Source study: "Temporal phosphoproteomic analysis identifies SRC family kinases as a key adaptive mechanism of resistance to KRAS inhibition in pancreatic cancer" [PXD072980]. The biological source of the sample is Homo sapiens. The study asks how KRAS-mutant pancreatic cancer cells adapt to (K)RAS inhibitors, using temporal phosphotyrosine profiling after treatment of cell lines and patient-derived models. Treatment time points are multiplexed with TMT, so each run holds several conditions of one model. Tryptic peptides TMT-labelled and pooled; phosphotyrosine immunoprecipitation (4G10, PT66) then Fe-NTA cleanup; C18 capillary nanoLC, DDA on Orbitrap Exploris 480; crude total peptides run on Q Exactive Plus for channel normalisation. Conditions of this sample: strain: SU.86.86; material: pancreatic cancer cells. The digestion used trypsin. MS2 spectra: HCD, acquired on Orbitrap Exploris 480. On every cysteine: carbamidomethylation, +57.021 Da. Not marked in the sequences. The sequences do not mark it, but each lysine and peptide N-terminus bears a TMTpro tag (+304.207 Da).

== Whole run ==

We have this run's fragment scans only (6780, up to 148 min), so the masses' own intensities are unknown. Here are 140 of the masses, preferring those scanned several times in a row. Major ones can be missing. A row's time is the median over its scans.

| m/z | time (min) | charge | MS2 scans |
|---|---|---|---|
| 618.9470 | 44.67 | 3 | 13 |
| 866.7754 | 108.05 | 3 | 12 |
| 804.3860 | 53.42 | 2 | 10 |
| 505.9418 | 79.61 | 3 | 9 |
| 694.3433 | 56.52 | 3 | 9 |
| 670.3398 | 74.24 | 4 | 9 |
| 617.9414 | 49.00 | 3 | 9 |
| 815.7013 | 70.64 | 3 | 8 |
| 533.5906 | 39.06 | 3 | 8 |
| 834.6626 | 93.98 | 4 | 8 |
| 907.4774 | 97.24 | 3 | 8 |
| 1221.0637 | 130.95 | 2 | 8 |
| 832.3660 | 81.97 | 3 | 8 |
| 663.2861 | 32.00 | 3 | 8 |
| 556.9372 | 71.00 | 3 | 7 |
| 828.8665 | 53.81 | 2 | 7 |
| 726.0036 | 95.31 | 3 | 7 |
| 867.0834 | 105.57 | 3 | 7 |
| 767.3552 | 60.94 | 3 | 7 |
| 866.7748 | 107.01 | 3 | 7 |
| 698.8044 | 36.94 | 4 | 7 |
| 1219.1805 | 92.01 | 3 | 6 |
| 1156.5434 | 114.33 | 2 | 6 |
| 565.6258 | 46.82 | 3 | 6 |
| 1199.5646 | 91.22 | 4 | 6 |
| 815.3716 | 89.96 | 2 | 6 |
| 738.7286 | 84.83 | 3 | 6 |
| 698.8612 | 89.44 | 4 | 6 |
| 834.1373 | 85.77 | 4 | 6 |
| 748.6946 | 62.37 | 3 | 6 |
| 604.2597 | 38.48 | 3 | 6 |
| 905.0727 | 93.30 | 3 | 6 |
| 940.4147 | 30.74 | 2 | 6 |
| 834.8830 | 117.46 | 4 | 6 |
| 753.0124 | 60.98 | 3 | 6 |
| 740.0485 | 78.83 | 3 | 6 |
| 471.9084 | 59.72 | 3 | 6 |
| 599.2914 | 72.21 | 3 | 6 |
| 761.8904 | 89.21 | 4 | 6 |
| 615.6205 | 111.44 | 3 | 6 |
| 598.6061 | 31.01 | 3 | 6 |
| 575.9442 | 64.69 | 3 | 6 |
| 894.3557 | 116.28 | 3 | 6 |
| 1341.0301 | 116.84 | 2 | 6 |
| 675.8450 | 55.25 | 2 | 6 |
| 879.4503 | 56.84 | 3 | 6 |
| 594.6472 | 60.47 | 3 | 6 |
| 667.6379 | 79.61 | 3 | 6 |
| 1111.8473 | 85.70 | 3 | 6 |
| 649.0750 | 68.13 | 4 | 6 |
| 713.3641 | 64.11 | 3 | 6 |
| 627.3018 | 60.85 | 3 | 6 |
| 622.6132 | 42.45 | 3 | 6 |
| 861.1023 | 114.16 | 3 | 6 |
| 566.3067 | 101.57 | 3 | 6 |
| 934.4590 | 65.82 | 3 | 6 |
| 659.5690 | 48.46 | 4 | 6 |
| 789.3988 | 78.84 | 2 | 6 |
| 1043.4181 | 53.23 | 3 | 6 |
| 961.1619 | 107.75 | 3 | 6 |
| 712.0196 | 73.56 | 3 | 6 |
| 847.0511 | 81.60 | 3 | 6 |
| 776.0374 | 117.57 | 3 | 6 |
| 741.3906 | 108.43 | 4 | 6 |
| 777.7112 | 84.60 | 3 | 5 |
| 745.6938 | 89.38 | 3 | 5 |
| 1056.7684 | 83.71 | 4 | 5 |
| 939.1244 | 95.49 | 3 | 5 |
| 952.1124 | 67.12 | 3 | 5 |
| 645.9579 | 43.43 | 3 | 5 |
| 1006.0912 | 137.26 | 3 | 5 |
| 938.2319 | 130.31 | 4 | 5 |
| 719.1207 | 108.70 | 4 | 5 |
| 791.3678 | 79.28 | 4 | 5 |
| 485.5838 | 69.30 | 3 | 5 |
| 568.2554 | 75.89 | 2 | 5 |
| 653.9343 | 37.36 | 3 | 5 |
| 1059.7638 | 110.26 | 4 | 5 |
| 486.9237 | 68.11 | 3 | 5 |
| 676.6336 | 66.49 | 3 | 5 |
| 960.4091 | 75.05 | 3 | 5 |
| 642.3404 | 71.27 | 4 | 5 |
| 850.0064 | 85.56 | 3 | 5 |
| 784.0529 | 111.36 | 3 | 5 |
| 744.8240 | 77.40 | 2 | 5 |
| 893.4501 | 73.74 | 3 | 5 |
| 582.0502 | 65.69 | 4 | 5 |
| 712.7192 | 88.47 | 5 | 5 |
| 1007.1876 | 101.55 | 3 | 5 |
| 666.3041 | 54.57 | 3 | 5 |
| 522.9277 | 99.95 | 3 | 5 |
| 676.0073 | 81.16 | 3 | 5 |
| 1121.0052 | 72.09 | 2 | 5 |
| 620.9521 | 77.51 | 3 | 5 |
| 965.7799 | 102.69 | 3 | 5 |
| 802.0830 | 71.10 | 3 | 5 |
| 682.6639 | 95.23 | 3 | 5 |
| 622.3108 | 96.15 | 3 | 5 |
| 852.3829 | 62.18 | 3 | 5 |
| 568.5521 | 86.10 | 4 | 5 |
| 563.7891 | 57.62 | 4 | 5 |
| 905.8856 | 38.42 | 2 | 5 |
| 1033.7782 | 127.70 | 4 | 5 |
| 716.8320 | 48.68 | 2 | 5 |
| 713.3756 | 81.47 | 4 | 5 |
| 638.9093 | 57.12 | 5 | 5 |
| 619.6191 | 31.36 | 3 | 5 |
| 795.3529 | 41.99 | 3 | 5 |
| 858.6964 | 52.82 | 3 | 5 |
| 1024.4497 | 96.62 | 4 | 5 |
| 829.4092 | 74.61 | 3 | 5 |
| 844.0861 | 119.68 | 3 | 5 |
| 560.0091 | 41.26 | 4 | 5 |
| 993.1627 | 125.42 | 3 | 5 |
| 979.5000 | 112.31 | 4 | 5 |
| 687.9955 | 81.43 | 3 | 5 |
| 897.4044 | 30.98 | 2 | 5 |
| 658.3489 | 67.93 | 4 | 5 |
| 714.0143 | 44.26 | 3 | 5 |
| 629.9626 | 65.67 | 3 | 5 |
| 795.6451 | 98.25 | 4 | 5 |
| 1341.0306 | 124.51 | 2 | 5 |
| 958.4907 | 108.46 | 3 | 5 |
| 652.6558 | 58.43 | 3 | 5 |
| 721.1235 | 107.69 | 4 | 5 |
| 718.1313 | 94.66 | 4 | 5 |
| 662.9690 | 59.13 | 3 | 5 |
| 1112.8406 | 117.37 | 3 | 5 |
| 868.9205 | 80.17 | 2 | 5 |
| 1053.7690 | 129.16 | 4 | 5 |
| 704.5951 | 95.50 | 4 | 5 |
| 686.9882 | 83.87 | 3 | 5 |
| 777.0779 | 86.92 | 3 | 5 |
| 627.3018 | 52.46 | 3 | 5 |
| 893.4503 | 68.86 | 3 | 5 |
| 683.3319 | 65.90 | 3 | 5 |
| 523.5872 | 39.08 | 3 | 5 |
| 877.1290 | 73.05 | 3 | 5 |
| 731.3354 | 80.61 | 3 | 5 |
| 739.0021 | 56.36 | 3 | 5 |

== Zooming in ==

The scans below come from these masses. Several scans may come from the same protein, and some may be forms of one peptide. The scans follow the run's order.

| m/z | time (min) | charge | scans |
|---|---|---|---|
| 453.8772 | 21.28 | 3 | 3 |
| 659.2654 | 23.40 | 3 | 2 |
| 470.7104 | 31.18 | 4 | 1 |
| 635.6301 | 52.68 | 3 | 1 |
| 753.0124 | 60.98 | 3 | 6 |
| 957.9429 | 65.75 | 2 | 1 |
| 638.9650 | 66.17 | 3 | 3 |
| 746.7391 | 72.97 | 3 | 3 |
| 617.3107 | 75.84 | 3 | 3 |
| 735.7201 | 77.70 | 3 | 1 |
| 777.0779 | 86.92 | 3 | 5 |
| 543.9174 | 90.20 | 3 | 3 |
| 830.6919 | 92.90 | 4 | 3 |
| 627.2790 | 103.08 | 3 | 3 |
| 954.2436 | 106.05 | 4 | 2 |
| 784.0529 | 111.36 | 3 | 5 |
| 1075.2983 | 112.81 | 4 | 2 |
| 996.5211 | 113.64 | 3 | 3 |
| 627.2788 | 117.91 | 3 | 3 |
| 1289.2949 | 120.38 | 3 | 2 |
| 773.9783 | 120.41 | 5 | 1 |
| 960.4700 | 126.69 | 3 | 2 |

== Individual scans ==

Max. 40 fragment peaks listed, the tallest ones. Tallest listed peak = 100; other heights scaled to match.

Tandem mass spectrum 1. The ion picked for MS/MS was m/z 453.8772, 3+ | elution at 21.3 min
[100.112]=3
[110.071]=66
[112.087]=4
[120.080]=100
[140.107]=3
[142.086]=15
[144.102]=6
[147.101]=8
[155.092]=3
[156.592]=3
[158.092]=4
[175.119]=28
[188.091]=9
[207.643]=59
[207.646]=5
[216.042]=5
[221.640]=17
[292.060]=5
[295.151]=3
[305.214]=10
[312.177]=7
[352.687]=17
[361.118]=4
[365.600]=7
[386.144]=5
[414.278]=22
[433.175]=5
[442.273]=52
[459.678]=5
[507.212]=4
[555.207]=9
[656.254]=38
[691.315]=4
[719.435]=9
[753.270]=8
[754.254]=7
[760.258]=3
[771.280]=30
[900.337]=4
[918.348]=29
Assignment: HFDTY[Phospho]HR, probability 0.99
From: Plakophilin-2 (PKP2, Q99959)
Identified fragments:
* 175.119 = y1
* 312.177 = y2
* 156.592 = y2++
* 555.207 = y3
* 656.254 = y4
* 771.280 = y5
* 386.144 = y5++
* 918.348 = y6
* 459.678 = y6++
* 442.273 = b1
* 221.640 = b1++
* 352.687 = b3++
* 158.092 = y1-NH3
* 295.151 = y2-NH3
* 753.270 = y5-H2O
* 754.254 = y5-NH3
* 900.337 = y6-H2O
* 414.278 = a1
* 110.071 = imm. H
* 112.087 = imm. R-NH3
* 120.080 = imm. F
* 216.042 = imm. Y(ph)
* 305.214 = whole tag

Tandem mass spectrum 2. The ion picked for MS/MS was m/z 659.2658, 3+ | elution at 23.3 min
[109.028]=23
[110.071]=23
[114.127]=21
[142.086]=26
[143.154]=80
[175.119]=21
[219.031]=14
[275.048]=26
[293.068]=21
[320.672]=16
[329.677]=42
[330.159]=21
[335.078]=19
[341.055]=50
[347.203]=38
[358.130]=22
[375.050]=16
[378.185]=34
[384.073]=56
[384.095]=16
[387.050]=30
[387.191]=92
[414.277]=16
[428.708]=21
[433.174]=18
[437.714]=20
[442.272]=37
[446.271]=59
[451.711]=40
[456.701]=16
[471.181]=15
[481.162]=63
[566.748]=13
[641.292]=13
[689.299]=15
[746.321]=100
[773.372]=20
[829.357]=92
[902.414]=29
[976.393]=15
Assignment: HTDDEM[Oxidation]T[Phospho]GY[Phospho]VATR, probability 0.99
From: Mitogen-activated protein kinase 14 (MAPK14, Q16539)
Identified fragments:
* 175.119 = y1
* 347.203 = y3
* 446.271 = y4
* 689.299 = y5
* 746.321 = y6
* 442.272 = b1
* 329.677 = b3++
* 773.372 = b4
* 387.191 = b4++
* 902.414 = b5
* 451.711 = b5++
* 829.357 = y7-H3PO4
* 976.393 = y8-H3PO4
* 320.672 = b3-H2O++
* 378.185 = b4-H2O++
* 566.748 = b7-H3PO4++
* 414.277 = a1
* 110.071 = imm. H

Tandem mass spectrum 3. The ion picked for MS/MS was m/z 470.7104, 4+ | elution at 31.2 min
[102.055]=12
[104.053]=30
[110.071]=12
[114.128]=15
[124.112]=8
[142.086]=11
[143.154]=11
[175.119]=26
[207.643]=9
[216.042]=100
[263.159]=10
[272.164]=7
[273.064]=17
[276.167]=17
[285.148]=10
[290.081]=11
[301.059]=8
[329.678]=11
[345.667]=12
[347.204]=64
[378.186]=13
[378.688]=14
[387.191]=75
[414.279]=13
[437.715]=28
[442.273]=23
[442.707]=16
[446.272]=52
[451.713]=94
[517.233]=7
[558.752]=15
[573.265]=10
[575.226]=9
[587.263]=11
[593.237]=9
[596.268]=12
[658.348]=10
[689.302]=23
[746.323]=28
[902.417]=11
Relative to scan 2, this peptide measures about 95.96 Da lighter. Recurring here: scan 2's b4++, b5, b5++, y1, y3, y4, y5 and y6.
Assignment: HTDDEMTGY[Phospho]VATR, probability 0.98
From: Mitogen-activated protein kinase 14 (MAPK14, Q16539)
Identified fragments:
* 175.119 = y1
* 276.167 = y2
* 347.204 = y3
* 446.272 = y4
* 689.302 = y5
* 746.323 = y6
* 442.273 = b1
* 272.164 = b2++
* 658.348 = b3
* 329.678 = b3++
* 387.191 = b4++
* 902.417 = b5
* 451.713 = b5++
* 517.233 = b6++
* 596.268 = b8++
* 263.159 = b2-H2O++
* 378.186 = b4-H2O++
* 442.707 = b5-H2O++
* 558.752 = b7-H2O++
* 587.263 = b8-H2O++
* 414.279 = a1
* 273.064 = int(GY[Phospho]-CO)
* 301.059 = int(GY[Phospho])
* 102.055 = imm. E
* 104.053 = imm. M
* 110.071 = imm. H
* 216.042 = imm. Y(ph)

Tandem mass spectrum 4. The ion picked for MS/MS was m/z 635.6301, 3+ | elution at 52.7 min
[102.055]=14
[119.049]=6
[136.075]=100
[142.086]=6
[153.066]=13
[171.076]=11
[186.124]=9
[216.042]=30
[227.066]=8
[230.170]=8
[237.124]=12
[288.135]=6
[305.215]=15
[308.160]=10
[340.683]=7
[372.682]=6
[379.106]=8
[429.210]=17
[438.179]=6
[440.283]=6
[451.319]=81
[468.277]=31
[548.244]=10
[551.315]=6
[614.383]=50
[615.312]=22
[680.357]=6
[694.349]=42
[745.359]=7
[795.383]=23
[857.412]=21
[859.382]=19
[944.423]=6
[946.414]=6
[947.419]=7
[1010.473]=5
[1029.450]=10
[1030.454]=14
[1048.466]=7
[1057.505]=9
Assignment: NIY[Phospho]SADYY[Phospho]K, probability 0.70 or NIY[Phospho]SADY[Phospho]YK, probability 0.15 or another sequence or form, probability 0.15
From: Muscle, skeletal receptor tyrosine-protein kinase (MUSK, O15146)
Identified fragments under the best match:
* 451.319 = y1
* 694.349 = y2
* 857.412 = y3
* 429.210 = y3++
* 1048.466 = b6
* 1030.454 = b6-H2O
* 136.075 = imm. Y
* 216.042 = imm. Y(ph)
* 305.215 = whole tag

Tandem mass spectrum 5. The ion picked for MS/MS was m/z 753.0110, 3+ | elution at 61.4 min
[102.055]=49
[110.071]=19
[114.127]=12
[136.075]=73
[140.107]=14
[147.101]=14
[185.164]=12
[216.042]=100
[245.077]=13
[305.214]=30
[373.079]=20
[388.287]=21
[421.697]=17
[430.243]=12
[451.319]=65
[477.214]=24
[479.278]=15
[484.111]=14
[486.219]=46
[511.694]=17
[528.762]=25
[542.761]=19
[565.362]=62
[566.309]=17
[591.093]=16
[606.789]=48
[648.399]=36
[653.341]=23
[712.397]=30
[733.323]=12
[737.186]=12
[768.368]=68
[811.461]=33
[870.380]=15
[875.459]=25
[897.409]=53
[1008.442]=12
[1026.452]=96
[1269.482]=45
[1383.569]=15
Assignment: SSSSDEEY[Phospho]IYM[Oxidation]NK, probability 0.99
From: Actin filament-associated protein 1-like 2 (AFAP1L2, Q8N4X5)
Identified fragments:
* 451.319 = y1
* 565.362 = y2
* 712.397 = y3
* 875.459 = y4
* 479.278 = b2
* 566.309 = b3
* 653.341 = b4
* 768.368 = b5
* 897.409 = b6
* 1026.452 = b7
* 1269.482 = b8
* 648.399 = y3-CH4SO
* 811.461 = y4-CH4SO
* 1008.442 = b7-H2O
* 245.077 = int(DE)
* 373.079 = int(EY[Phospho])
* 102.055 = imm. E
* 136.075 = imm. Y
* 216.042 = imm. Y(ph)
* 305.214 = whole tag

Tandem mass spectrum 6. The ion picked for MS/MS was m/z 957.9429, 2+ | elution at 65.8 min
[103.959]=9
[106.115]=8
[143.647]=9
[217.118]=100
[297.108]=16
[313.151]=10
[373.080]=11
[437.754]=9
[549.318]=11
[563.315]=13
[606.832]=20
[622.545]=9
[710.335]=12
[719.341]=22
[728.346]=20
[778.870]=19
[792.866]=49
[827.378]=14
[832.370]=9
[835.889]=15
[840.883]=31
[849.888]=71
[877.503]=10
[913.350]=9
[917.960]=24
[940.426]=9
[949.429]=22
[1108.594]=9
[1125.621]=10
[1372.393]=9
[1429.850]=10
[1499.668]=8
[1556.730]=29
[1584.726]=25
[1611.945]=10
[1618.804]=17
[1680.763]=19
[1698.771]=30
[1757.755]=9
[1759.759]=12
Assignment: ERLSSFTSY[Phospho]ENPT, probability 0.99
From: Protein-tyrosine kinase 6 (PTK6, Q13882)
Identified fragments:
* 217.118 = y2
* 877.503 = b5
* 1125.621 = b7
* 563.315 = b7++
* 606.832 = b8++
* 728.346 = b9++
* 1584.726 = b10
* 792.866 = b10++
* 1698.771 = b11
* 849.888 = b11++
* 313.151 = y3-H2O
* 1108.594 = b7-NH3
* 719.341 = b9-H2O++
* 1680.763 = b11-H2O
* 840.883 = b11-H2O++
* 1556.730 = a10
* 949.429 = precursor-NH3++
* 373.080 = int(Y[Phospho]E)

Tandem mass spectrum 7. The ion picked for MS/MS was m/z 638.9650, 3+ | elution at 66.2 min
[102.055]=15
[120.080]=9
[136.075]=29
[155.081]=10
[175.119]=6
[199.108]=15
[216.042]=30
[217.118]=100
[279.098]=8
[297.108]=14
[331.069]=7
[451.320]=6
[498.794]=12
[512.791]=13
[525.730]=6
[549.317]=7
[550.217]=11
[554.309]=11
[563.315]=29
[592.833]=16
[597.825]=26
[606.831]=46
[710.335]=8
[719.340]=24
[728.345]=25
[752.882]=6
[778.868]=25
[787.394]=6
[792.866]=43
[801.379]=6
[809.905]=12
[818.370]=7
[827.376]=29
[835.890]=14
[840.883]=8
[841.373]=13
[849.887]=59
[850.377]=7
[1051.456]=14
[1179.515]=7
Same neutral mass as scan 6, in a different charge state and at about the same time. Shared peaks include scan 6's b7++, b8++, b9++, b10++, b11++ and y2.
Assignment: ERLSSFTSY[Phospho]ENPT, probability 0.85 or ERLSSFT[Phospho]SYENPT, probability 0.05 or ERLSSFTS[Phospho]YENPT, probability 0.05
From: Protein-tyrosine kinase 6 (PTK6, Q13882)
Identified fragments under the best match:
* 217.118 = y2
* 512.791 = b6++
* 563.315 = b7++
* 606.831 = b8++
* 728.345 = b9++
* 792.866 = b10++
* 849.887 = b11++
* 102.055 = y1-H2O
* 199.108 = y2-H2O
* 554.309 = b7-H2O++
* 597.825 = b8-H2O++
* 719.340 = b9-H2O++
* 840.883 = b11-H2O++
* 841.373 = b11-NH3++
* 331.069 = int(SY[Phospho])
* 120.080 = imm. F
* 136.075 = imm. Y
* 216.042 = imm. Y(ph)

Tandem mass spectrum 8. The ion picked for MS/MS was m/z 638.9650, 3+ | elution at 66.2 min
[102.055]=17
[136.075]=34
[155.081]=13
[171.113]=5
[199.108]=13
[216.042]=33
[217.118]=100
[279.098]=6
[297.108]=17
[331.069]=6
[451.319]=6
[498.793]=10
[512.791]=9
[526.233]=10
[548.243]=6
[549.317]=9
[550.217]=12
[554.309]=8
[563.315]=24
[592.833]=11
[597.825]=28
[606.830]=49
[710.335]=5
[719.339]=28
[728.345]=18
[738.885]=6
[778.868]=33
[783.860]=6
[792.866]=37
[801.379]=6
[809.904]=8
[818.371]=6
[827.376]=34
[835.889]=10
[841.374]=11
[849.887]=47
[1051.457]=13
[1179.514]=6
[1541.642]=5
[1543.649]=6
The same precursor as scan 7 and at about the same time. Recurring here: that scan's b6++, b7++, b8++, b9++, b10++, b11++ and y2.
Assignment: ERLSSFTSY[Phospho]ENPT, probability 0.85 or ERLSSFT[Phospho]SYENPT, probability 0.05 or ERLSSFTS[Phospho]YENPT, probability 0.05
From: Protein-tyrosine kinase 6 (PTK6, Q13882)
Identified fragments under the best match:
* 217.118 = y2
* 512.791 = b6++
* 563.315 = b7++
* 606.830 = b8++
* 728.345 = b9++
* 792.866 = b10++
* 849.887 = b11++
* 102.055 = y1-H2O
* 199.108 = y2-H2O
* 554.309 = b7-H2O++
* 597.825 = b8-H2O++
* 719.339 = b9-H2O++
* 783.860 = b10-H2O++
* 841.374 = b11-NH3++
* 331.069 = int(SY[Phospho])
* 136.075 = imm. Y
* 216.042 = imm. Y(ph)

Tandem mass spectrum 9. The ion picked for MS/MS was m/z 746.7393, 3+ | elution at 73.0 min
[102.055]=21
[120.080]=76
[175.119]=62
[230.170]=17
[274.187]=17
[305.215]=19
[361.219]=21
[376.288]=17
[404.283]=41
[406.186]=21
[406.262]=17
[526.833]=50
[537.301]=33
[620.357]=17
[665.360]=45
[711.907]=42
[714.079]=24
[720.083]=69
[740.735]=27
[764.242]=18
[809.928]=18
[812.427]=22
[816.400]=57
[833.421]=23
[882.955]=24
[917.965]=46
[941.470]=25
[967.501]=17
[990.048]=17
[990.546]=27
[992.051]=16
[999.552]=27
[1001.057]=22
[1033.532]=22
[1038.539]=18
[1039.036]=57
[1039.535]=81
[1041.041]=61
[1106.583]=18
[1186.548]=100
Assignment: VSEKPSADY[Phospho]VLSVR, probability 0.99
From: Protein-tyrosine kinase 6 (PTK6, Q13882)
Identified fragments:
* 175.119 = y1
* 274.187 = y2
* 361.219 = y3
* 816.400 = y6
* 1186.548 = y10
* 809.928 = y11++
* 917.965 = y13++
* 404.283 = b1
* 620.357 = b3
* 526.833 = b4++
* 711.907 = b8++
* 833.421 = b9++
* 882.955 = b10++
* 376.288 = a1
* 714.079 = precursor-H3PO4+++
* 740.735 = precursor-H2O+++
* 102.055 = imm. E
* 305.215 = whole tag

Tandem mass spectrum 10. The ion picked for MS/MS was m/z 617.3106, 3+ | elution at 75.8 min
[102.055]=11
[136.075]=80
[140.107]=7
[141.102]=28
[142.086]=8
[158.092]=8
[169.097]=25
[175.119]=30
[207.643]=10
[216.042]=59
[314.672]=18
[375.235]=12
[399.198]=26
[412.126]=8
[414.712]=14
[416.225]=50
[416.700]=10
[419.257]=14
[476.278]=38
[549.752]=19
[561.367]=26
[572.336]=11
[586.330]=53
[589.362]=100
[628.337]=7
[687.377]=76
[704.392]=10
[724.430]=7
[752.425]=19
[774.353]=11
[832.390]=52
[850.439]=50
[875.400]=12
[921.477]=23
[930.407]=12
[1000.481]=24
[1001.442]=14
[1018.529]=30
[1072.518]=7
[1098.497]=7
Assignment: NGLY[Phospho]PAYTGLPGSR, probability 0.99
From: Protein HEG homolog 1 (HEG1, Q9ULI3)
Identified fragments:
* 175.119 = y1
* 416.225 = y4
* 586.330 = y6
* 687.377 = y7
* 850.439 = y8
* 921.477 = y9
* 1018.529 = y10
* 419.257 = b1
* 476.278 = b2
* 589.362 = b3
* 832.390 = b4
* 1000.481 = b6
* 158.092 = y1-NH3
* 399.198 = y4-NH3
* 572.336 = b3-NH3
* 561.367 = a3
* 141.102 = int(PA-CO)
* 169.097 = int(PA)
* 412.126 = int(Y[Phospho]PA)
* 136.075 = imm. Y
* 216.042 = imm. Y(ph)

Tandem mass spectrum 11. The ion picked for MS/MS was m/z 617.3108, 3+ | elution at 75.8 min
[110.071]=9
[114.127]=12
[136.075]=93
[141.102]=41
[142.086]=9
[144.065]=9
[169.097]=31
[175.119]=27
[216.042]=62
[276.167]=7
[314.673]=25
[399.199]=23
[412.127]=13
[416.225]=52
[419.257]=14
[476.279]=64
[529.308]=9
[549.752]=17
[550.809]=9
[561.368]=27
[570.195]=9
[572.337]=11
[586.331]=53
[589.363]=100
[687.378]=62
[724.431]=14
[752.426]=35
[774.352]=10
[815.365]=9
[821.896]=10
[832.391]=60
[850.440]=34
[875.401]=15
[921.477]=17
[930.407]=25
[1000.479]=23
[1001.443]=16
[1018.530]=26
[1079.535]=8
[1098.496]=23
The same precursor as scan 10 and at about the same time. Recurring here: that scan's b6, y1, y4, y6, y7, y8, y9 and y10.
Assignment: NGLY[Phospho]PAYTGLPGSR, probability 0.85 or NGLYPAY[Phospho]TGLPGSR, probability 0.15
From: Protein HEG homolog 1 (HEG1, Q9ULI3)
Identified fragments under the best match:
* 175.119 = y1
* 416.225 = y4
* 529.308 = y5
* 586.331 = y6
* 687.378 = y7
* 850.440 = y8
* 921.477 = y9
* 1018.530 = y10
* 419.257 = b1
* 476.279 = b2
* 589.363 = b3
* 832.391 = b4
* 1000.479 = b6
* 399.199 = y4-NH3
* 572.337 = b3-NH3
* 815.365 = b4-NH3
* 561.368 = a3
* 141.102 = int(PA-CO)
* 169.097 = int(PA)
* 412.127 = int(Y[Phospho]PA)
* 136.075 = imm. Y
* 216.042 = imm. Y(ph)

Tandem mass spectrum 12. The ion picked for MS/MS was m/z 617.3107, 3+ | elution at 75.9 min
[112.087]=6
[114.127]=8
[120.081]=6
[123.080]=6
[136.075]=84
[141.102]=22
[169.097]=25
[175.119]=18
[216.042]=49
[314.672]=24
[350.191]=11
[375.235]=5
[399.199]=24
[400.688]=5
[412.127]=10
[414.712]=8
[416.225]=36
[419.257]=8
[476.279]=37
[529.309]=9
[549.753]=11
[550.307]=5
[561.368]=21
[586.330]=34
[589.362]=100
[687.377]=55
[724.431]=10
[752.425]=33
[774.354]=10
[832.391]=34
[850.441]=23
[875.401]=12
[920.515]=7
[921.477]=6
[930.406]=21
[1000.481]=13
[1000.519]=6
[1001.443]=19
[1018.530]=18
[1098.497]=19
Same precursor as scan 10 and at about the same time. Shared peaks include that scan's b6, y1, y4, y6, y7, y8, y9 and y10.
Assignment: NGLY[Phospho]PAYTGLPGSR, probability 0.55 or NGLYPAY[Phospho]TGLPGSR, probability 0.45
From: Protein HEG homolog 1 (HEG1, Q9ULI3)
Identified fragments under the best match:
* 175.119 = y1
* 416.225 = y4
* 529.309 = y5
* 586.330 = y6
* 687.377 = y7
* 850.441 = y8
* 921.477 = y9
* 1018.530 = y10
* 419.257 = b1
* 476.279 = b2
* 589.362 = b3
* 832.391 = b4
* 1000.481 = b6
* 399.199 = y4-NH3
* 1000.519 = y10-H2O
* 561.368 = a3
* 141.102 = int(PA-CO)
* 169.097 = int(PA)
* 412.127 = int(Y[Phospho]PA)
* 112.087 = imm. R-NH3
* 136.075 = imm. Y
* 216.042 = imm. Y(ph)

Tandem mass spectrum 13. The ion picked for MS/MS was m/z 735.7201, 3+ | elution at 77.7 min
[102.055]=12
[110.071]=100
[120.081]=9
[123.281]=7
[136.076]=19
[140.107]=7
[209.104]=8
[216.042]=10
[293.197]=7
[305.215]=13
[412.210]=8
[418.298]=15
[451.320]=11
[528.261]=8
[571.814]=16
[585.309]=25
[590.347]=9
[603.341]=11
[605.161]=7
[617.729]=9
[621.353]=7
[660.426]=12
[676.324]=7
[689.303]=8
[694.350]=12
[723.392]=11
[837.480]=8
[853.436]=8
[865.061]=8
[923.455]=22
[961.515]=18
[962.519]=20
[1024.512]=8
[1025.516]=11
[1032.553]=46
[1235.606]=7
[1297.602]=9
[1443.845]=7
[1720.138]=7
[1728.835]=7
Assignment: LLEGEDAHLTQY[Phospho]K, probability 0.99
From: Keratin, type I cytoskeletal 17 (KRT17, Q04695) (or a close relative), a common contaminant
Identified fragments:
* 451.320 = y1
* 694.350 = y2
* 923.455 = y4
* 418.298 = b1
* 660.426 = b3
* 961.515 = b6
* 1032.553 = b7
* 585.309 = b8++
* 209.104 = int(AH)
* 102.055 = imm. E
* 110.071 = imm. H
* 136.076 = imm. Y
* 216.042 = imm. Y(ph)
* 305.215 = whole tag
* 962.519 = b6 isotope

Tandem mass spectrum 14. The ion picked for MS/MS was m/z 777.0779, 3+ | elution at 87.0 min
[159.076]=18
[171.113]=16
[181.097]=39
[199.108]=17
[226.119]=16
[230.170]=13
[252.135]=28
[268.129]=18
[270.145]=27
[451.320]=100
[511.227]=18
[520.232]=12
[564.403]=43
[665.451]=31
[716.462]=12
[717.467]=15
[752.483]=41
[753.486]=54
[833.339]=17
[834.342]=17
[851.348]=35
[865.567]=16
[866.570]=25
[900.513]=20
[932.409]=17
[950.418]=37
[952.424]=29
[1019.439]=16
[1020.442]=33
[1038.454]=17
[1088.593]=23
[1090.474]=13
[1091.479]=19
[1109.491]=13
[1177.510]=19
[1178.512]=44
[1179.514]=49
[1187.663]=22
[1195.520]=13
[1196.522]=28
Assignment: DY[Phospho]STVSASPTALSTLK, probability 0.99
From: Rho guanine nucleotide exchange factor 5 (ARHGEF5, Q12774)
Identified fragments:
* 451.320 = y1
* 564.403 = y2
* 665.451 = y3
* 752.483 = y4
* 865.567 = y5
* 851.348 = b4
* 950.418 = b5
* 1195.520 = b8
* 833.339 = b4-H2O
* 932.409 = b5-H2O
* 1019.439 = b6-H2O
* 1090.474 = b7-H2O
* 1177.510 = b8-H2O
* 252.135 = int(PTA-H2O)
* 270.145 = int(PTA)
* 834.342 = b4-H2O isotope

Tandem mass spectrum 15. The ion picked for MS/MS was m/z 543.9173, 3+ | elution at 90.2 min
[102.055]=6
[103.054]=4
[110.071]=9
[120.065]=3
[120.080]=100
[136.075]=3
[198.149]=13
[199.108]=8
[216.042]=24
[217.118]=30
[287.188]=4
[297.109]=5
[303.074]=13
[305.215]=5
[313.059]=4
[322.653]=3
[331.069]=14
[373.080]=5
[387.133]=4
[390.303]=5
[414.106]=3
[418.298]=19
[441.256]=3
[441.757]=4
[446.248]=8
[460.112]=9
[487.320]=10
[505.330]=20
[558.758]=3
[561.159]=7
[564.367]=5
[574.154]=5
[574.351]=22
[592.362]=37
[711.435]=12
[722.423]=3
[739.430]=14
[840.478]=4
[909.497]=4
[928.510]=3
Against scan 6, the neutral mass is about 285.14 Da lighter. Recurring here: that scan's y2. Moved by the same mass: that scan's b5 to 592.362 (b3 here), b7 to 840.478 (b5 here).
Assignment: LSSFTSY[Phospho]ENPT, probability 0.80 or LSSFTS[Phospho]YENPT, probability 0.15
From: Protein-tyrosine kinase 6 (PTK6, Q13882)
Identified fragments under the best match:
* 120.065 = y1
* 217.118 = y2
* 418.298 = b1
* 505.330 = b2
* 592.362 = b3
* 739.430 = b4
* 840.478 = b5
* 102.055 = y1-H2O
* 199.108 = y2-H2O
* 487.320 = b2-H2O
* 574.351 = b3-H2O
* 909.497 = b6-H2O
* 390.303 = a1
* 564.367 = a3
* 711.435 = a4
* 303.074 = int(SY[Phospho]-CO)
* 313.059 = int(SY[Phospho]-H2O)
* 331.069 = int(SY[Phospho])
* 373.080 = int(Y[Phospho]E)
* 460.112 = int(SY[Phospho]E)
* 561.159 = int(TSY[Phospho]E)
* 574.154 = int(SY[Phospho]EN)
* 120.080 = imm. F
* 136.075 = imm. Y
* 216.042 = imm. Y(ph)
* 305.215 = whole tag

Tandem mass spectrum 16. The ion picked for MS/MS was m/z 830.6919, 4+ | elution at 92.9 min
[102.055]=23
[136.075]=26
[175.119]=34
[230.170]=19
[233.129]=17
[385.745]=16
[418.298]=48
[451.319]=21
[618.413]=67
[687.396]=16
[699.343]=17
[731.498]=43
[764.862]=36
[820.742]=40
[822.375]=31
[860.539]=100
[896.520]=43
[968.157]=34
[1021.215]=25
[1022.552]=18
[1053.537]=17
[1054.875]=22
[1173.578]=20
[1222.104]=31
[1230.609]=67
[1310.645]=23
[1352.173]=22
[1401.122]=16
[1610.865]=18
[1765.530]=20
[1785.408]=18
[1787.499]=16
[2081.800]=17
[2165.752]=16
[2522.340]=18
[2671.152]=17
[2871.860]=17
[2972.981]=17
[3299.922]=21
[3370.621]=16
Assignment: ISILEPETGKDMSPY[Phospho]EAYKR, probability 0.85 or ISILEPETGKDMSPYEAY[Phospho]KR, probability 0.10
From: Envoplakin (EVPL, Q92817)
Identified fragments under the best match:
* 175.119 = y1
* 385.745 = y3++
* 1310.645 = y7
* 699.343 = y8++
* 764.862 = y9++
* 822.375 = y10++
* 1230.609 = y15++
* 820.742 = y15+++
* 968.157 = y19+++
* 418.298 = b1
* 618.413 = b3
* 731.498 = b4
* 860.539 = b5
* 896.520 = b11++
* 1173.578 = y14-NH3++
* 1222.104 = y15-NH3++
* 102.055 = imm. E
* 136.075 = imm. Y

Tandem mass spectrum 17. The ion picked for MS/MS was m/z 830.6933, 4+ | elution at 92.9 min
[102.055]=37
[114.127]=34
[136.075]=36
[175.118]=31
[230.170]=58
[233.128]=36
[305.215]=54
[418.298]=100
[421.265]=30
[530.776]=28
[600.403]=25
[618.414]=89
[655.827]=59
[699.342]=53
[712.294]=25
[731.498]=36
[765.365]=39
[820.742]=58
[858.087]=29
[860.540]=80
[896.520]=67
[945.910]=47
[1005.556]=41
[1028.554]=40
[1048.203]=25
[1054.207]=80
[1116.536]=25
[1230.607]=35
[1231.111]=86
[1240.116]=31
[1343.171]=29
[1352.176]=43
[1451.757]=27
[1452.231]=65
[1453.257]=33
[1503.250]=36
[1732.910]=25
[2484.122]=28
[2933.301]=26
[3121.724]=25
The same precursor as scan 16 and at about the same time. Shared peaks include scan 16's b3, b4, b5, b11++, y1, y8++, y15++ and y15+++.
Assignment: ISILEPETGKDMSPY[Phospho]EAYKR, probability 0.85 or another sequence or form, probability 0.15
From: Envoplakin (EVPL, Q92817)
Identified fragments:
* 175.118 = y1
* 421.265 = y4++
* 655.827 = y7++
* 699.342 = y8++
* 1230.607 = y15++
* 820.742 = y15+++
* 418.298 = b1
* 618.414 = b3
* 731.498 = b4
* 860.540 = b5
* 896.520 = b11++
* 1005.556 = b13++
* 1240.116 = b16++
* 600.403 = b3-H2O
* 1231.111 = b16-H2O++
* 102.055 = imm. E
* 136.075 = imm. Y
* 305.215 = whole tag

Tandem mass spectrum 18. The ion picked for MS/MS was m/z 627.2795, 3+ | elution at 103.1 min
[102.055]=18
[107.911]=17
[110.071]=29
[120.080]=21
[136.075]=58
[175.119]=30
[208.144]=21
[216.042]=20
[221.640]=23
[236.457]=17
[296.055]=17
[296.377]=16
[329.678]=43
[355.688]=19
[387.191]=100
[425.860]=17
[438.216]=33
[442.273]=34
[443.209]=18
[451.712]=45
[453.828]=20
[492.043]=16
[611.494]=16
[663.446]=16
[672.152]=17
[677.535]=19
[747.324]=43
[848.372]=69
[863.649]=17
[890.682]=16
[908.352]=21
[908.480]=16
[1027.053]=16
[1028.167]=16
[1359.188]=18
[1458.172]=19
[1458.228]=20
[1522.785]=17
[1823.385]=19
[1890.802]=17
The same neutral mass as scan 3, in a different charge state, but 72 min later. Shared peaks include that scan's b1, b3++, b4++, b5++ and y1.
Assignment: HTDDEMTGY[Phospho]VATR, probability 0.85 or another sequence or form, probability 0.15
From: Mitogen-activated protein kinase 14 (MAPK14, Q16539)
Identified fragments:
* 175.119 = y1
* 442.273 = b1
* 221.640 = b1++
* 329.678 = b3++
* 387.191 = b4++
* 451.712 = b5++
* 102.055 = imm. E
* 110.071 = imm. H
* 136.075 = imm. Y
* 216.042 = imm. Y(ph)

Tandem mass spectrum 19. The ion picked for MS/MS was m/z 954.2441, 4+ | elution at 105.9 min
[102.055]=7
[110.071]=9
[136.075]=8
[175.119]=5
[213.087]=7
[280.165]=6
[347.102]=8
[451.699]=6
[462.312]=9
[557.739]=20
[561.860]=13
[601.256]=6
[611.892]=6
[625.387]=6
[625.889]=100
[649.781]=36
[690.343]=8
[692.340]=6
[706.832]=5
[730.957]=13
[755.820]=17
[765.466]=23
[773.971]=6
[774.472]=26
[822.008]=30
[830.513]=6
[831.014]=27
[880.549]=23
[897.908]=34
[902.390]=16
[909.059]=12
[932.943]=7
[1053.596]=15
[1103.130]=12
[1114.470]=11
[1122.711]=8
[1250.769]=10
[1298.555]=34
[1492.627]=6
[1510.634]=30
Assignment: SKVAQQPLSLVGCEVVPDPSPDHLY[Phospho]SFR, probability 0.99
From: Actin filament-associated protein 1-like 2 (AFAP1L2, Q8N4X5)
Identified fragments:
* 175.119 = y1
* 902.390 = y6
* 451.699 = y6++
* 1114.470 = y8
* 557.739 = y8++
* 601.256 = y9++
* 1298.555 = y10
* 649.781 = y10++
* 1510.634 = y12
* 755.820 = y12++
* 462.312 = b3++
* 1122.711 = b5
* 561.860 = b5++
* 1250.769 = b6
* 625.889 = b6++
* 730.957 = b8++
* 774.472 = b9++
* 831.014 = b10++
* 880.549 = b11++
* 909.059 = b12++
* 1053.596 = b14++
* 1103.130 = b15++
* 1492.627 = y12-H2O
* 765.466 = b9-H2O++
* 822.008 = b10-H2O++
* 213.087 = int(PD)
* 347.102 = int(GCE)
* 102.055 = imm. E
* 110.071 = imm. H
* 136.075 = imm. Y

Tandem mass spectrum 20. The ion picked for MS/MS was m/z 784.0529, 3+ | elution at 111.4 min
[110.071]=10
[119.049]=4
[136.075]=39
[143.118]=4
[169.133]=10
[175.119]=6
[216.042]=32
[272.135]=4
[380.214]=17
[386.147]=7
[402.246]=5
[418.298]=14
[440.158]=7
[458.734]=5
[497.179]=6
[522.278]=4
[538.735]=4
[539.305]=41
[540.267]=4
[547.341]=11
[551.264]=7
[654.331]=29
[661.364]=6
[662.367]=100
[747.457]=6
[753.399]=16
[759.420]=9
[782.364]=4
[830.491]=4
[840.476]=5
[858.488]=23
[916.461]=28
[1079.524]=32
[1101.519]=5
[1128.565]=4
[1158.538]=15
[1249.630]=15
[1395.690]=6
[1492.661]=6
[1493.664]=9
Assignment: IEDPVY[Phospho]GIYYVDHINR, probability 0.99
From: Membrane-associated guanylate kinase, WW and PDZ domain-containing protein 1 (MAGI1, Q96QZ7)
Identified fragments:
* 175.119 = y1
* 402.246 = y3
* 539.305 = y4
* 654.331 = y5
* 753.399 = y6
* 916.461 = y7
* 458.734 = y7++
* 1079.524 = y8
* 540.267 = y8++
* 1249.630 = y10
* 1492.661 = y11
* 418.298 = b1
* 547.341 = b2
* 662.367 = b3
* 759.420 = b4
* 858.488 = b5
* 1101.519 = b6
* 1158.538 = b7
* 272.135 = y2-NH3
* 522.278 = y4-NH3
* 840.476 = b5-H2O
* 830.491 = a5
* 440.158 = int(PVY[Phospho])
* 497.179 = int(PVY[Phospho]G)
* 110.071 = imm. H
* 136.075 = imm. Y
* 216.042 = imm. Y(ph)
* 1493.664 = y11 isotope

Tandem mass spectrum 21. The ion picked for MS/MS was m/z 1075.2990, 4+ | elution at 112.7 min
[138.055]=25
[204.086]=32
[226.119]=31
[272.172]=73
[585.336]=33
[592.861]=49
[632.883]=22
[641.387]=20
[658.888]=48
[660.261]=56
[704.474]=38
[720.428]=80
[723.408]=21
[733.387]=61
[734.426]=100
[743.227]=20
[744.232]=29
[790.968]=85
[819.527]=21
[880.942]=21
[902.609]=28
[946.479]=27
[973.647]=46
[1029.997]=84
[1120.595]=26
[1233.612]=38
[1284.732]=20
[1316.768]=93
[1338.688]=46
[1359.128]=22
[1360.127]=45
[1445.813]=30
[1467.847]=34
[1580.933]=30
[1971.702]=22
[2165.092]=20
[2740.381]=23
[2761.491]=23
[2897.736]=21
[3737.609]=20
Assignment: KSVSSSPWLPQDGFDPSDY[Phospho]AEPMDAVVKPR, probability 0.80 or KSVSSSPWLPQDGFDPS[Phospho]DYAEPMDAVVKPR, probability 0.10
From: Rho GTPase-activating protein 35 (ARHGAP35, Q9NRY4)
Identified fragments under the best match:
* 272.172 = y2
* 704.474 = y3
* 902.609 = y5
* 973.647 = y6
* 1316.768 = y9
* 658.888 = y9++
* 1445.813 = y10
* 723.408 = y10++
* 1029.997 = y15++
* 592.861 = b6++
* 641.387 = b7++
* 1467.847 = b8
* 734.426 = b8++
* 1580.933 = b9
* 790.968 = b9++
* 1120.595 = b15++
* 226.119 = int(PQ)
* 660.261 = int(PQDGFD)
* 743.227 = int(PSDY[Phospho]AE)

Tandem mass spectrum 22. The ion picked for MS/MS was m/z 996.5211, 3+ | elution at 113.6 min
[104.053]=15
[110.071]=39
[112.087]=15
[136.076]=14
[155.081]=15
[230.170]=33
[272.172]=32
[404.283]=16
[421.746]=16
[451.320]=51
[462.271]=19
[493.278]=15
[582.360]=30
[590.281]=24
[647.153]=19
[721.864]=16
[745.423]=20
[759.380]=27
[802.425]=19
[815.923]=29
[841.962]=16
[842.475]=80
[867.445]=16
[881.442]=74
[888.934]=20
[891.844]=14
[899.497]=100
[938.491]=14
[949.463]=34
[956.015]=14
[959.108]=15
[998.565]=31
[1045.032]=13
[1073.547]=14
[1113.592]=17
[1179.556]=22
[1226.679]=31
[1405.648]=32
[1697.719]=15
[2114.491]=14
Assignment: YY[Phospho]KETSGLMLDVGPYMK, probability 0.75 or Y[Phospho]YKETSGLMLDVGPYMK, probability 0.25
From: Phospholysine phosphohistidine inorganic pyrophosphate phosphatase (LHPP, Q9H008)
Identified fragments under the best match:
* 451.320 = y1
* 582.360 = y2
* 745.423 = y3
* 842.475 = y4
* 421.746 = y4++
* 899.497 = y5
* 998.565 = y6
* 1113.592 = y7
* 1226.679 = y8
* 759.380 = b7++
* 815.923 = b8++
* 881.442 = b9++
* 1045.032 = b12++
* 1073.547 = b13++
* 721.864 = b6-H2O++
* 155.081 = int(GP)
* 104.053 = imm. M
* 136.076 = imm. Y

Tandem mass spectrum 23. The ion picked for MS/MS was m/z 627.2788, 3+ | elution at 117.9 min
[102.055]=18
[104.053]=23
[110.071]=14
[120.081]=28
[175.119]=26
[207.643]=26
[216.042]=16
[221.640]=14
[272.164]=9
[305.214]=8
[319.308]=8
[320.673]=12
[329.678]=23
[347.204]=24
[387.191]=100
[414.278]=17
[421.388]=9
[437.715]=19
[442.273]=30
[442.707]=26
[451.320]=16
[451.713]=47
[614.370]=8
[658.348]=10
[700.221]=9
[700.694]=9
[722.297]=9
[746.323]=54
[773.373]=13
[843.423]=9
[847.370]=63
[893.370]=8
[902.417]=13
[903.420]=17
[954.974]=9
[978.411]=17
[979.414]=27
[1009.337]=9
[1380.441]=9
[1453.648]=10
Same neutral mass as scan 3, at another charge, but 87 min later. Shared peaks include that scan's b3, b3++, b4++, b5, b5++, y1, y3 and y6.
Assignment: HTDDEMTGY[Phospho]VATR, probability 0.99
From: Mitogen-activated protein kinase 14 (MAPK14, Q16539)
Identified fragments:
* 175.119 = y1
* 347.204 = y3
* 746.323 = y6
* 847.370 = y7
* 978.411 = y8
* 442.273 = b1
* 221.640 = b1++
* 272.164 = b2++
* 658.348 = b3
* 329.678 = b3++
* 773.373 = b4
* 387.191 = b4++
* 902.417 = b5
* 451.713 = b5++
* 320.673 = b3-H2O++
* 442.707 = b5-H2O++
* 414.278 = a1
* 102.055 = imm. E
* 104.053 = imm. M
* 110.071 = imm. H
* 216.042 = imm. Y(ph)
* 305.214 = whole tag

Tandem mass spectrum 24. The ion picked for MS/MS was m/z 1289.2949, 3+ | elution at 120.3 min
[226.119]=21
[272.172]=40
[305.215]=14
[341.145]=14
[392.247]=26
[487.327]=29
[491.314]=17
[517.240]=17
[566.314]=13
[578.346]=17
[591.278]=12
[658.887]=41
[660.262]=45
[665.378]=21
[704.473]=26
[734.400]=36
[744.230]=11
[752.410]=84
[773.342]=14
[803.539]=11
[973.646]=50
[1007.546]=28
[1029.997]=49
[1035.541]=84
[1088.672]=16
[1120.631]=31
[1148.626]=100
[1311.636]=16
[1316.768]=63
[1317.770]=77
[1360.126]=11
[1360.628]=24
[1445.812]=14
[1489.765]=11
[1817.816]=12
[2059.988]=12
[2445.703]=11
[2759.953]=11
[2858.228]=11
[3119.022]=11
Assignment: SVSSSPWLPQDGFDPSDY[Phospho]AEPMDAVVKPR, probability 0.75 or SVSSSPWLPQDGFDPS[Phospho]DYAEPMDAVVKPR, probability 0.25
From: Rho GTPase-activating protein 35 (ARHGAP35, Q9NRY4)
Identified fragments under the best match:
* 272.172 = y2
* 704.473 = y3
* 803.539 = y4
* 973.646 = y6
* 487.327 = y6++
* 1088.672 = y7
* 1316.768 = y9
* 658.887 = y9++
* 1445.812 = y10
* 1029.997 = y15++
* 392.247 = b1
* 491.314 = b2
* 578.346 = b3
* 665.378 = b4
* 752.410 = b5
* 1035.541 = b7
* 1148.626 = b8
* 734.400 = b5-H2O
* 1007.546 = a7
* 1120.631 = a8
* 226.119 = int(PQ)
* 341.145 = int(PQD)
* 660.262 = int(PQDGFD)
* 305.215 = whole tag
* 1317.770 = y9 isotope

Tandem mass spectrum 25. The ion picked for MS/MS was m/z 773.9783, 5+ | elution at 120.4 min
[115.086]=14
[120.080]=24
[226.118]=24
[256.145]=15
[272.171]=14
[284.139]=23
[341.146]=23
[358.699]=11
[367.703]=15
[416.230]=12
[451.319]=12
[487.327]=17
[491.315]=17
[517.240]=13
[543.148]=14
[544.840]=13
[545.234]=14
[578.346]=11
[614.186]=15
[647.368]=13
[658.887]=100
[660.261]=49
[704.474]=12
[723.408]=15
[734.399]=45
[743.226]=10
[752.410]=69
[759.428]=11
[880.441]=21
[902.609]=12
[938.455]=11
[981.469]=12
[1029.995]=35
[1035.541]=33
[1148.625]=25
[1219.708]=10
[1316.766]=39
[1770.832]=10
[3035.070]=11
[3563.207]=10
Assignment: SVSSSPWLPQDGFDPSDY[Phospho]AEPMDAVVKPR, probability 0.99
From: Rho GTPase-activating protein 35 (ARHGAP35, Q9NRY4)
Identified fragments:
* 272.171 = y2
* 704.474 = y3
* 902.609 = y5
* 487.327 = y6++
* 544.840 = y7++
* 1219.708 = y8
* 1316.766 = y9
* 658.887 = y9++
* 723.408 = y10++
* 880.441 = y12++
* 981.469 = y14++
* 1029.995 = y15++
* 491.315 = b2
* 578.346 = b3
* 752.410 = b5
* 1035.541 = b7
* 1148.625 = b8
* 647.368 = b4-H2O
* 734.399 = b5-H2O
* 226.118 = int(PQ)
* 256.145 = int(PW-CO)
* 284.139 = int(PW)
* 341.146 = int(PQD)
* 543.148 = int(PSDY[Phospho])
* 545.234 = int(PQDGF)
* 614.186 = int(PSDY[Phospho]A)
* 660.261 = int(PQDGFD)
* 743.226 = int(PSDY[Phospho]AE)
* 120.080 = imm. F

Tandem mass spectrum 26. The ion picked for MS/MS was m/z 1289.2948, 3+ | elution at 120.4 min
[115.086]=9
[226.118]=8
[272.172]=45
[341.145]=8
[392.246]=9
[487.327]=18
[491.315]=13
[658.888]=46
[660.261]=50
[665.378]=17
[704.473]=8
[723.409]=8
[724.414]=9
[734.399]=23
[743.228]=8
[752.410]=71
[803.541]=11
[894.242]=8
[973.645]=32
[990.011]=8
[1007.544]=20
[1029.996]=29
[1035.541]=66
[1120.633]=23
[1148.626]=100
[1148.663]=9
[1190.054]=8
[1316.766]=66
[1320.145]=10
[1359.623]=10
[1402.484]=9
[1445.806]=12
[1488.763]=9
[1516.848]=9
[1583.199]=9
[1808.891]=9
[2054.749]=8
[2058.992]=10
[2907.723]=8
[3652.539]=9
The same neutral mass as scan 25, in a different charge state and at about the same time. The peaks in common include scan 25's b8, y2, y3, y6++, y9, y9++, y10++ and y15++.
Assignment: SVSSSPWLPQDGFDPSDY[Phospho]AEPMDAVVKPR, probability 0.80 or SVSSSPWLPQDGFDPS[Phospho]DYAEPMDAVVKPR, probability 0.20
From: Rho GTPase-activating protein 35 (ARHGAP35, Q9NRY4)
Identified fragments under the best match:
* 272.172 = y2
* 704.473 = y3
* 803.541 = y4
* 973.645 = y6
* 487.327 = y6++
* 1316.766 = y9
* 658.888 = y9++
* 1445.806 = y10
* 723.409 = y10++
* 1516.848 = y11
* 2058.992 = y15
* 1029.996 = y15++
* 1359.623 = y21++
* 392.246 = b1
* 491.315 = b2
* 665.378 = b4
* 752.410 = b5
* 1035.541 = b7
* 1148.626 = b8
* 1488.763 = b11
* 734.399 = b5-H2O
* 724.414 = a5
* 1007.544 = a7
* 1120.633 = a8
* 226.118 = int(PQ)
* 341.145 = int(PQD)
* 660.261 = int(PQDGFD)
* 743.228 = int(PSDY[Phospho]AE)

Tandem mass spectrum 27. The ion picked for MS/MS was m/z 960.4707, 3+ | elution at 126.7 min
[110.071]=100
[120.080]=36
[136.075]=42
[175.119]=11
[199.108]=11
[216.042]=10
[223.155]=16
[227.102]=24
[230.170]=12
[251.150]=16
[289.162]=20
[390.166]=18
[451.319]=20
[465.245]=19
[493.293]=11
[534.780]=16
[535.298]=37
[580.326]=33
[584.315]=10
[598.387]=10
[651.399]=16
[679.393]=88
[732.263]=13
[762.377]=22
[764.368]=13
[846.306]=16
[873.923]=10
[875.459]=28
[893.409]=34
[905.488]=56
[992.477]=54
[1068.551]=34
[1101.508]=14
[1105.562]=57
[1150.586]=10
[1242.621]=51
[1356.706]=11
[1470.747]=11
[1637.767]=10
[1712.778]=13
Assignment: TSSVPEYVY[Phospho]NLHLVENDFVGGR, probability 0.99
From: Plakophilin-2 (PKP2, Q99959)
Identified fragments:
* 175.119 = y1
* 289.162 = y3
* 535.298 = y5
* 764.368 = y7
* 893.409 = y8
* 992.477 = y9
* 1105.562 = y10
* 1242.621 = y11
* 1712.778 = y14
* 493.293 = b2
* 580.326 = b3
* 679.393 = b4
* 905.488 = b6
* 1068.551 = b7
* 1637.767 = b11
* 651.399 = a4
* 199.108 = int(PE-CO)
* 223.155 = int(LH-CO)
* 227.102 = int(PE)
* 251.150 = int(LH)
* 390.166 = int(PEY)
* 732.263 = int(PEYVY[Phospho])
* 846.306 = int(PEYVY[Phospho]N)
* 110.071 = imm. H
* 120.080 = imm. F
* 136.075 = imm. Y
* 216.042 = imm. Y(ph)

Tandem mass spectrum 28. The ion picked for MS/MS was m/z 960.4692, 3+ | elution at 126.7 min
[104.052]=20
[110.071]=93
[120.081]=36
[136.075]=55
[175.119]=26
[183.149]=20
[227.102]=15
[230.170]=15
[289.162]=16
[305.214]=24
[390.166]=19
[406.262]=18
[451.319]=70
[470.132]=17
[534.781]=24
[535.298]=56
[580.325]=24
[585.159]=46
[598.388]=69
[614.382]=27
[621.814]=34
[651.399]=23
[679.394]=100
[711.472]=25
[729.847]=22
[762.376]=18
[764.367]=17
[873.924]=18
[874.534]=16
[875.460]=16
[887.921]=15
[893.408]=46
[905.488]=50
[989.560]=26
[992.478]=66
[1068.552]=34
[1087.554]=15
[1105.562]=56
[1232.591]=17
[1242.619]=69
The same precursor as scan 27 and at about the same time. The peaks in common include that scan's y1, y3, y5, y7, y8, y9, y10 and y11.
Assignment: TSSVPEYVY[Phospho]NLHLVENDFVGGR, probability 0.98
From: Plakophilin-2 (PKP2, Q99959)
Identified fragments:
* 175.119 = y1
* 289.162 = y3
* 535.298 = y5
* 764.367 = y7
* 893.408 = y8
* 992.478 = y9
* 1105.562 = y10
* 1242.619 = y11
* 621.814 = y11++
* 406.262 = b1
* 580.325 = b3
* 679.394 = b4
* 905.488 = b6
* 1068.552 = b7
* 887.921 = b12++
* 1087.554 = y10-H2O
* 651.399 = a4
* 227.102 = int(PE)
* 390.166 = int(PEY)
* 110.071 = imm. H
* 120.081 = imm. F
* 136.075 = imm. Y
* 305.214 = whole tag

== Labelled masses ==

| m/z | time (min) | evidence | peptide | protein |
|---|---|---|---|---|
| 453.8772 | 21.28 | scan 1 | HFDTY[Phospho]HR | PKP2 |
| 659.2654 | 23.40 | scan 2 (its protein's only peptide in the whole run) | HTDDEM[Oxidation]T[Phospho]GY[Phospho]VATR | MAPK14 (rests on one peptide) |
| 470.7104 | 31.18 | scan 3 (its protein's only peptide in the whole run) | HTDDEMTGY[Phospho]VATR | MAPK14 (rests on one peptide) |
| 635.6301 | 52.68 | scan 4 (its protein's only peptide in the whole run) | NIY[Phospho]SADYY[Phospho]K (site uncertain) | MUSK (rests on one peptide) |
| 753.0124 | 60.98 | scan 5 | SSSSDEEY[Phospho]IYM[Oxidation]NK | AFAP1L2 |
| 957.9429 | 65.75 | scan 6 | ERLSSFTSY[Phospho]ENPT | PTK6 |
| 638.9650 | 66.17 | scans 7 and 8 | ERLSSFTSY[Phospho]ENPT (site uncertain) | PTK6 |
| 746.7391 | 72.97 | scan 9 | VSEKPSADY[Phospho]VLSVR | PTK6 |
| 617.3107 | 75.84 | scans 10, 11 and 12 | NGLY[Phospho]PAYTGLPGSR | HEG1 |
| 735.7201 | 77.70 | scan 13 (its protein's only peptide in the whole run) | LLEGEDAHLTQY[Phospho]K | KRT17 (or a close relative), a contaminant (rests on one peptide) |
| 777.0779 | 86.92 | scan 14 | DY[Phospho]STVSASPTALSTLK | ARHGEF5 |
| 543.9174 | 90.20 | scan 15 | LSSFTSY[Phospho]ENPT (site uncertain) | PTK6 |
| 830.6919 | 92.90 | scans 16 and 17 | ISILEPETGKDMSPY[Phospho]EAYKR (site uncertain) | EVPL |
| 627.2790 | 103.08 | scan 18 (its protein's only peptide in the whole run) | HTDDEMTGY[Phospho]VATR | MAPK14 (rests on one peptide) |
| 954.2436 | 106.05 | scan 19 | SKVAQQPLSLVGCEVVPDPSPDHLY[Phospho]SFR | AFAP1L2 |
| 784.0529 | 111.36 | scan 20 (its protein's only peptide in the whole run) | IEDPVY[Phospho]GIYYVDHINR | MAGI1 (rests on one peptide) |
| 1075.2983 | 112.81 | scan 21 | KSVSSSPWLPQDGFDPSDY[Phospho]AEPMDAVVKPR (site uncertain) | ARHGAP35 |
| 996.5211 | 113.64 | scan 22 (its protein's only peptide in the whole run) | YY[Phospho]KETSGLMLDVGPYMK (site uncertain) | LHPP (rests on one peptide) |
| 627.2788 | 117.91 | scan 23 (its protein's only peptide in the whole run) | HTDDEMTGY[Phospho]VATR | MAPK14 (rests on one peptide) |
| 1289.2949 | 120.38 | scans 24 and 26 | SVSSSPWLPQDGFDPSDY[Phospho]AEPMDAVVKPR (site uncertain) | ARHGAP35 |
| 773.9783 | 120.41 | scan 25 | SVSSSPWLPQDGFDPSDY[Phospho]AEPMDAVVKPR | ARHGAP35 |
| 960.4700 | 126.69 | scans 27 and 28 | TSSVPEYVY[Phospho]NLHLVENDFVGGR | PKP2 |

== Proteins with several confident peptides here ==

- Scans 1, 27 and 28: 2 peptides of Plakophilin-2 (PKP2, Q99959). These scans cover residues 80-101 and 213-219 of its 881 residues.
- Scans 5 and 19: 2 peptides of Actin filament-associated protein 1-like 2 (AFAP1L2, Q8N4X5). These scans cover residues 47-59 and 389-416 of its 818 residues.
- Scans 6, 7, 8, 9 and 15: 3 peptides of Protein-tyrosine kinase 6 (PTK6, Q13882). These scans cover residues 106-119 and 439-451 of its 451 residues.
- Scans 21, 24, 25 and 26: 2 peptides of Rho GTPase-activating protein 35 (ARHGAP35, Q9NRY4). These scans cover residues 1069-1098 of its 1499 residues.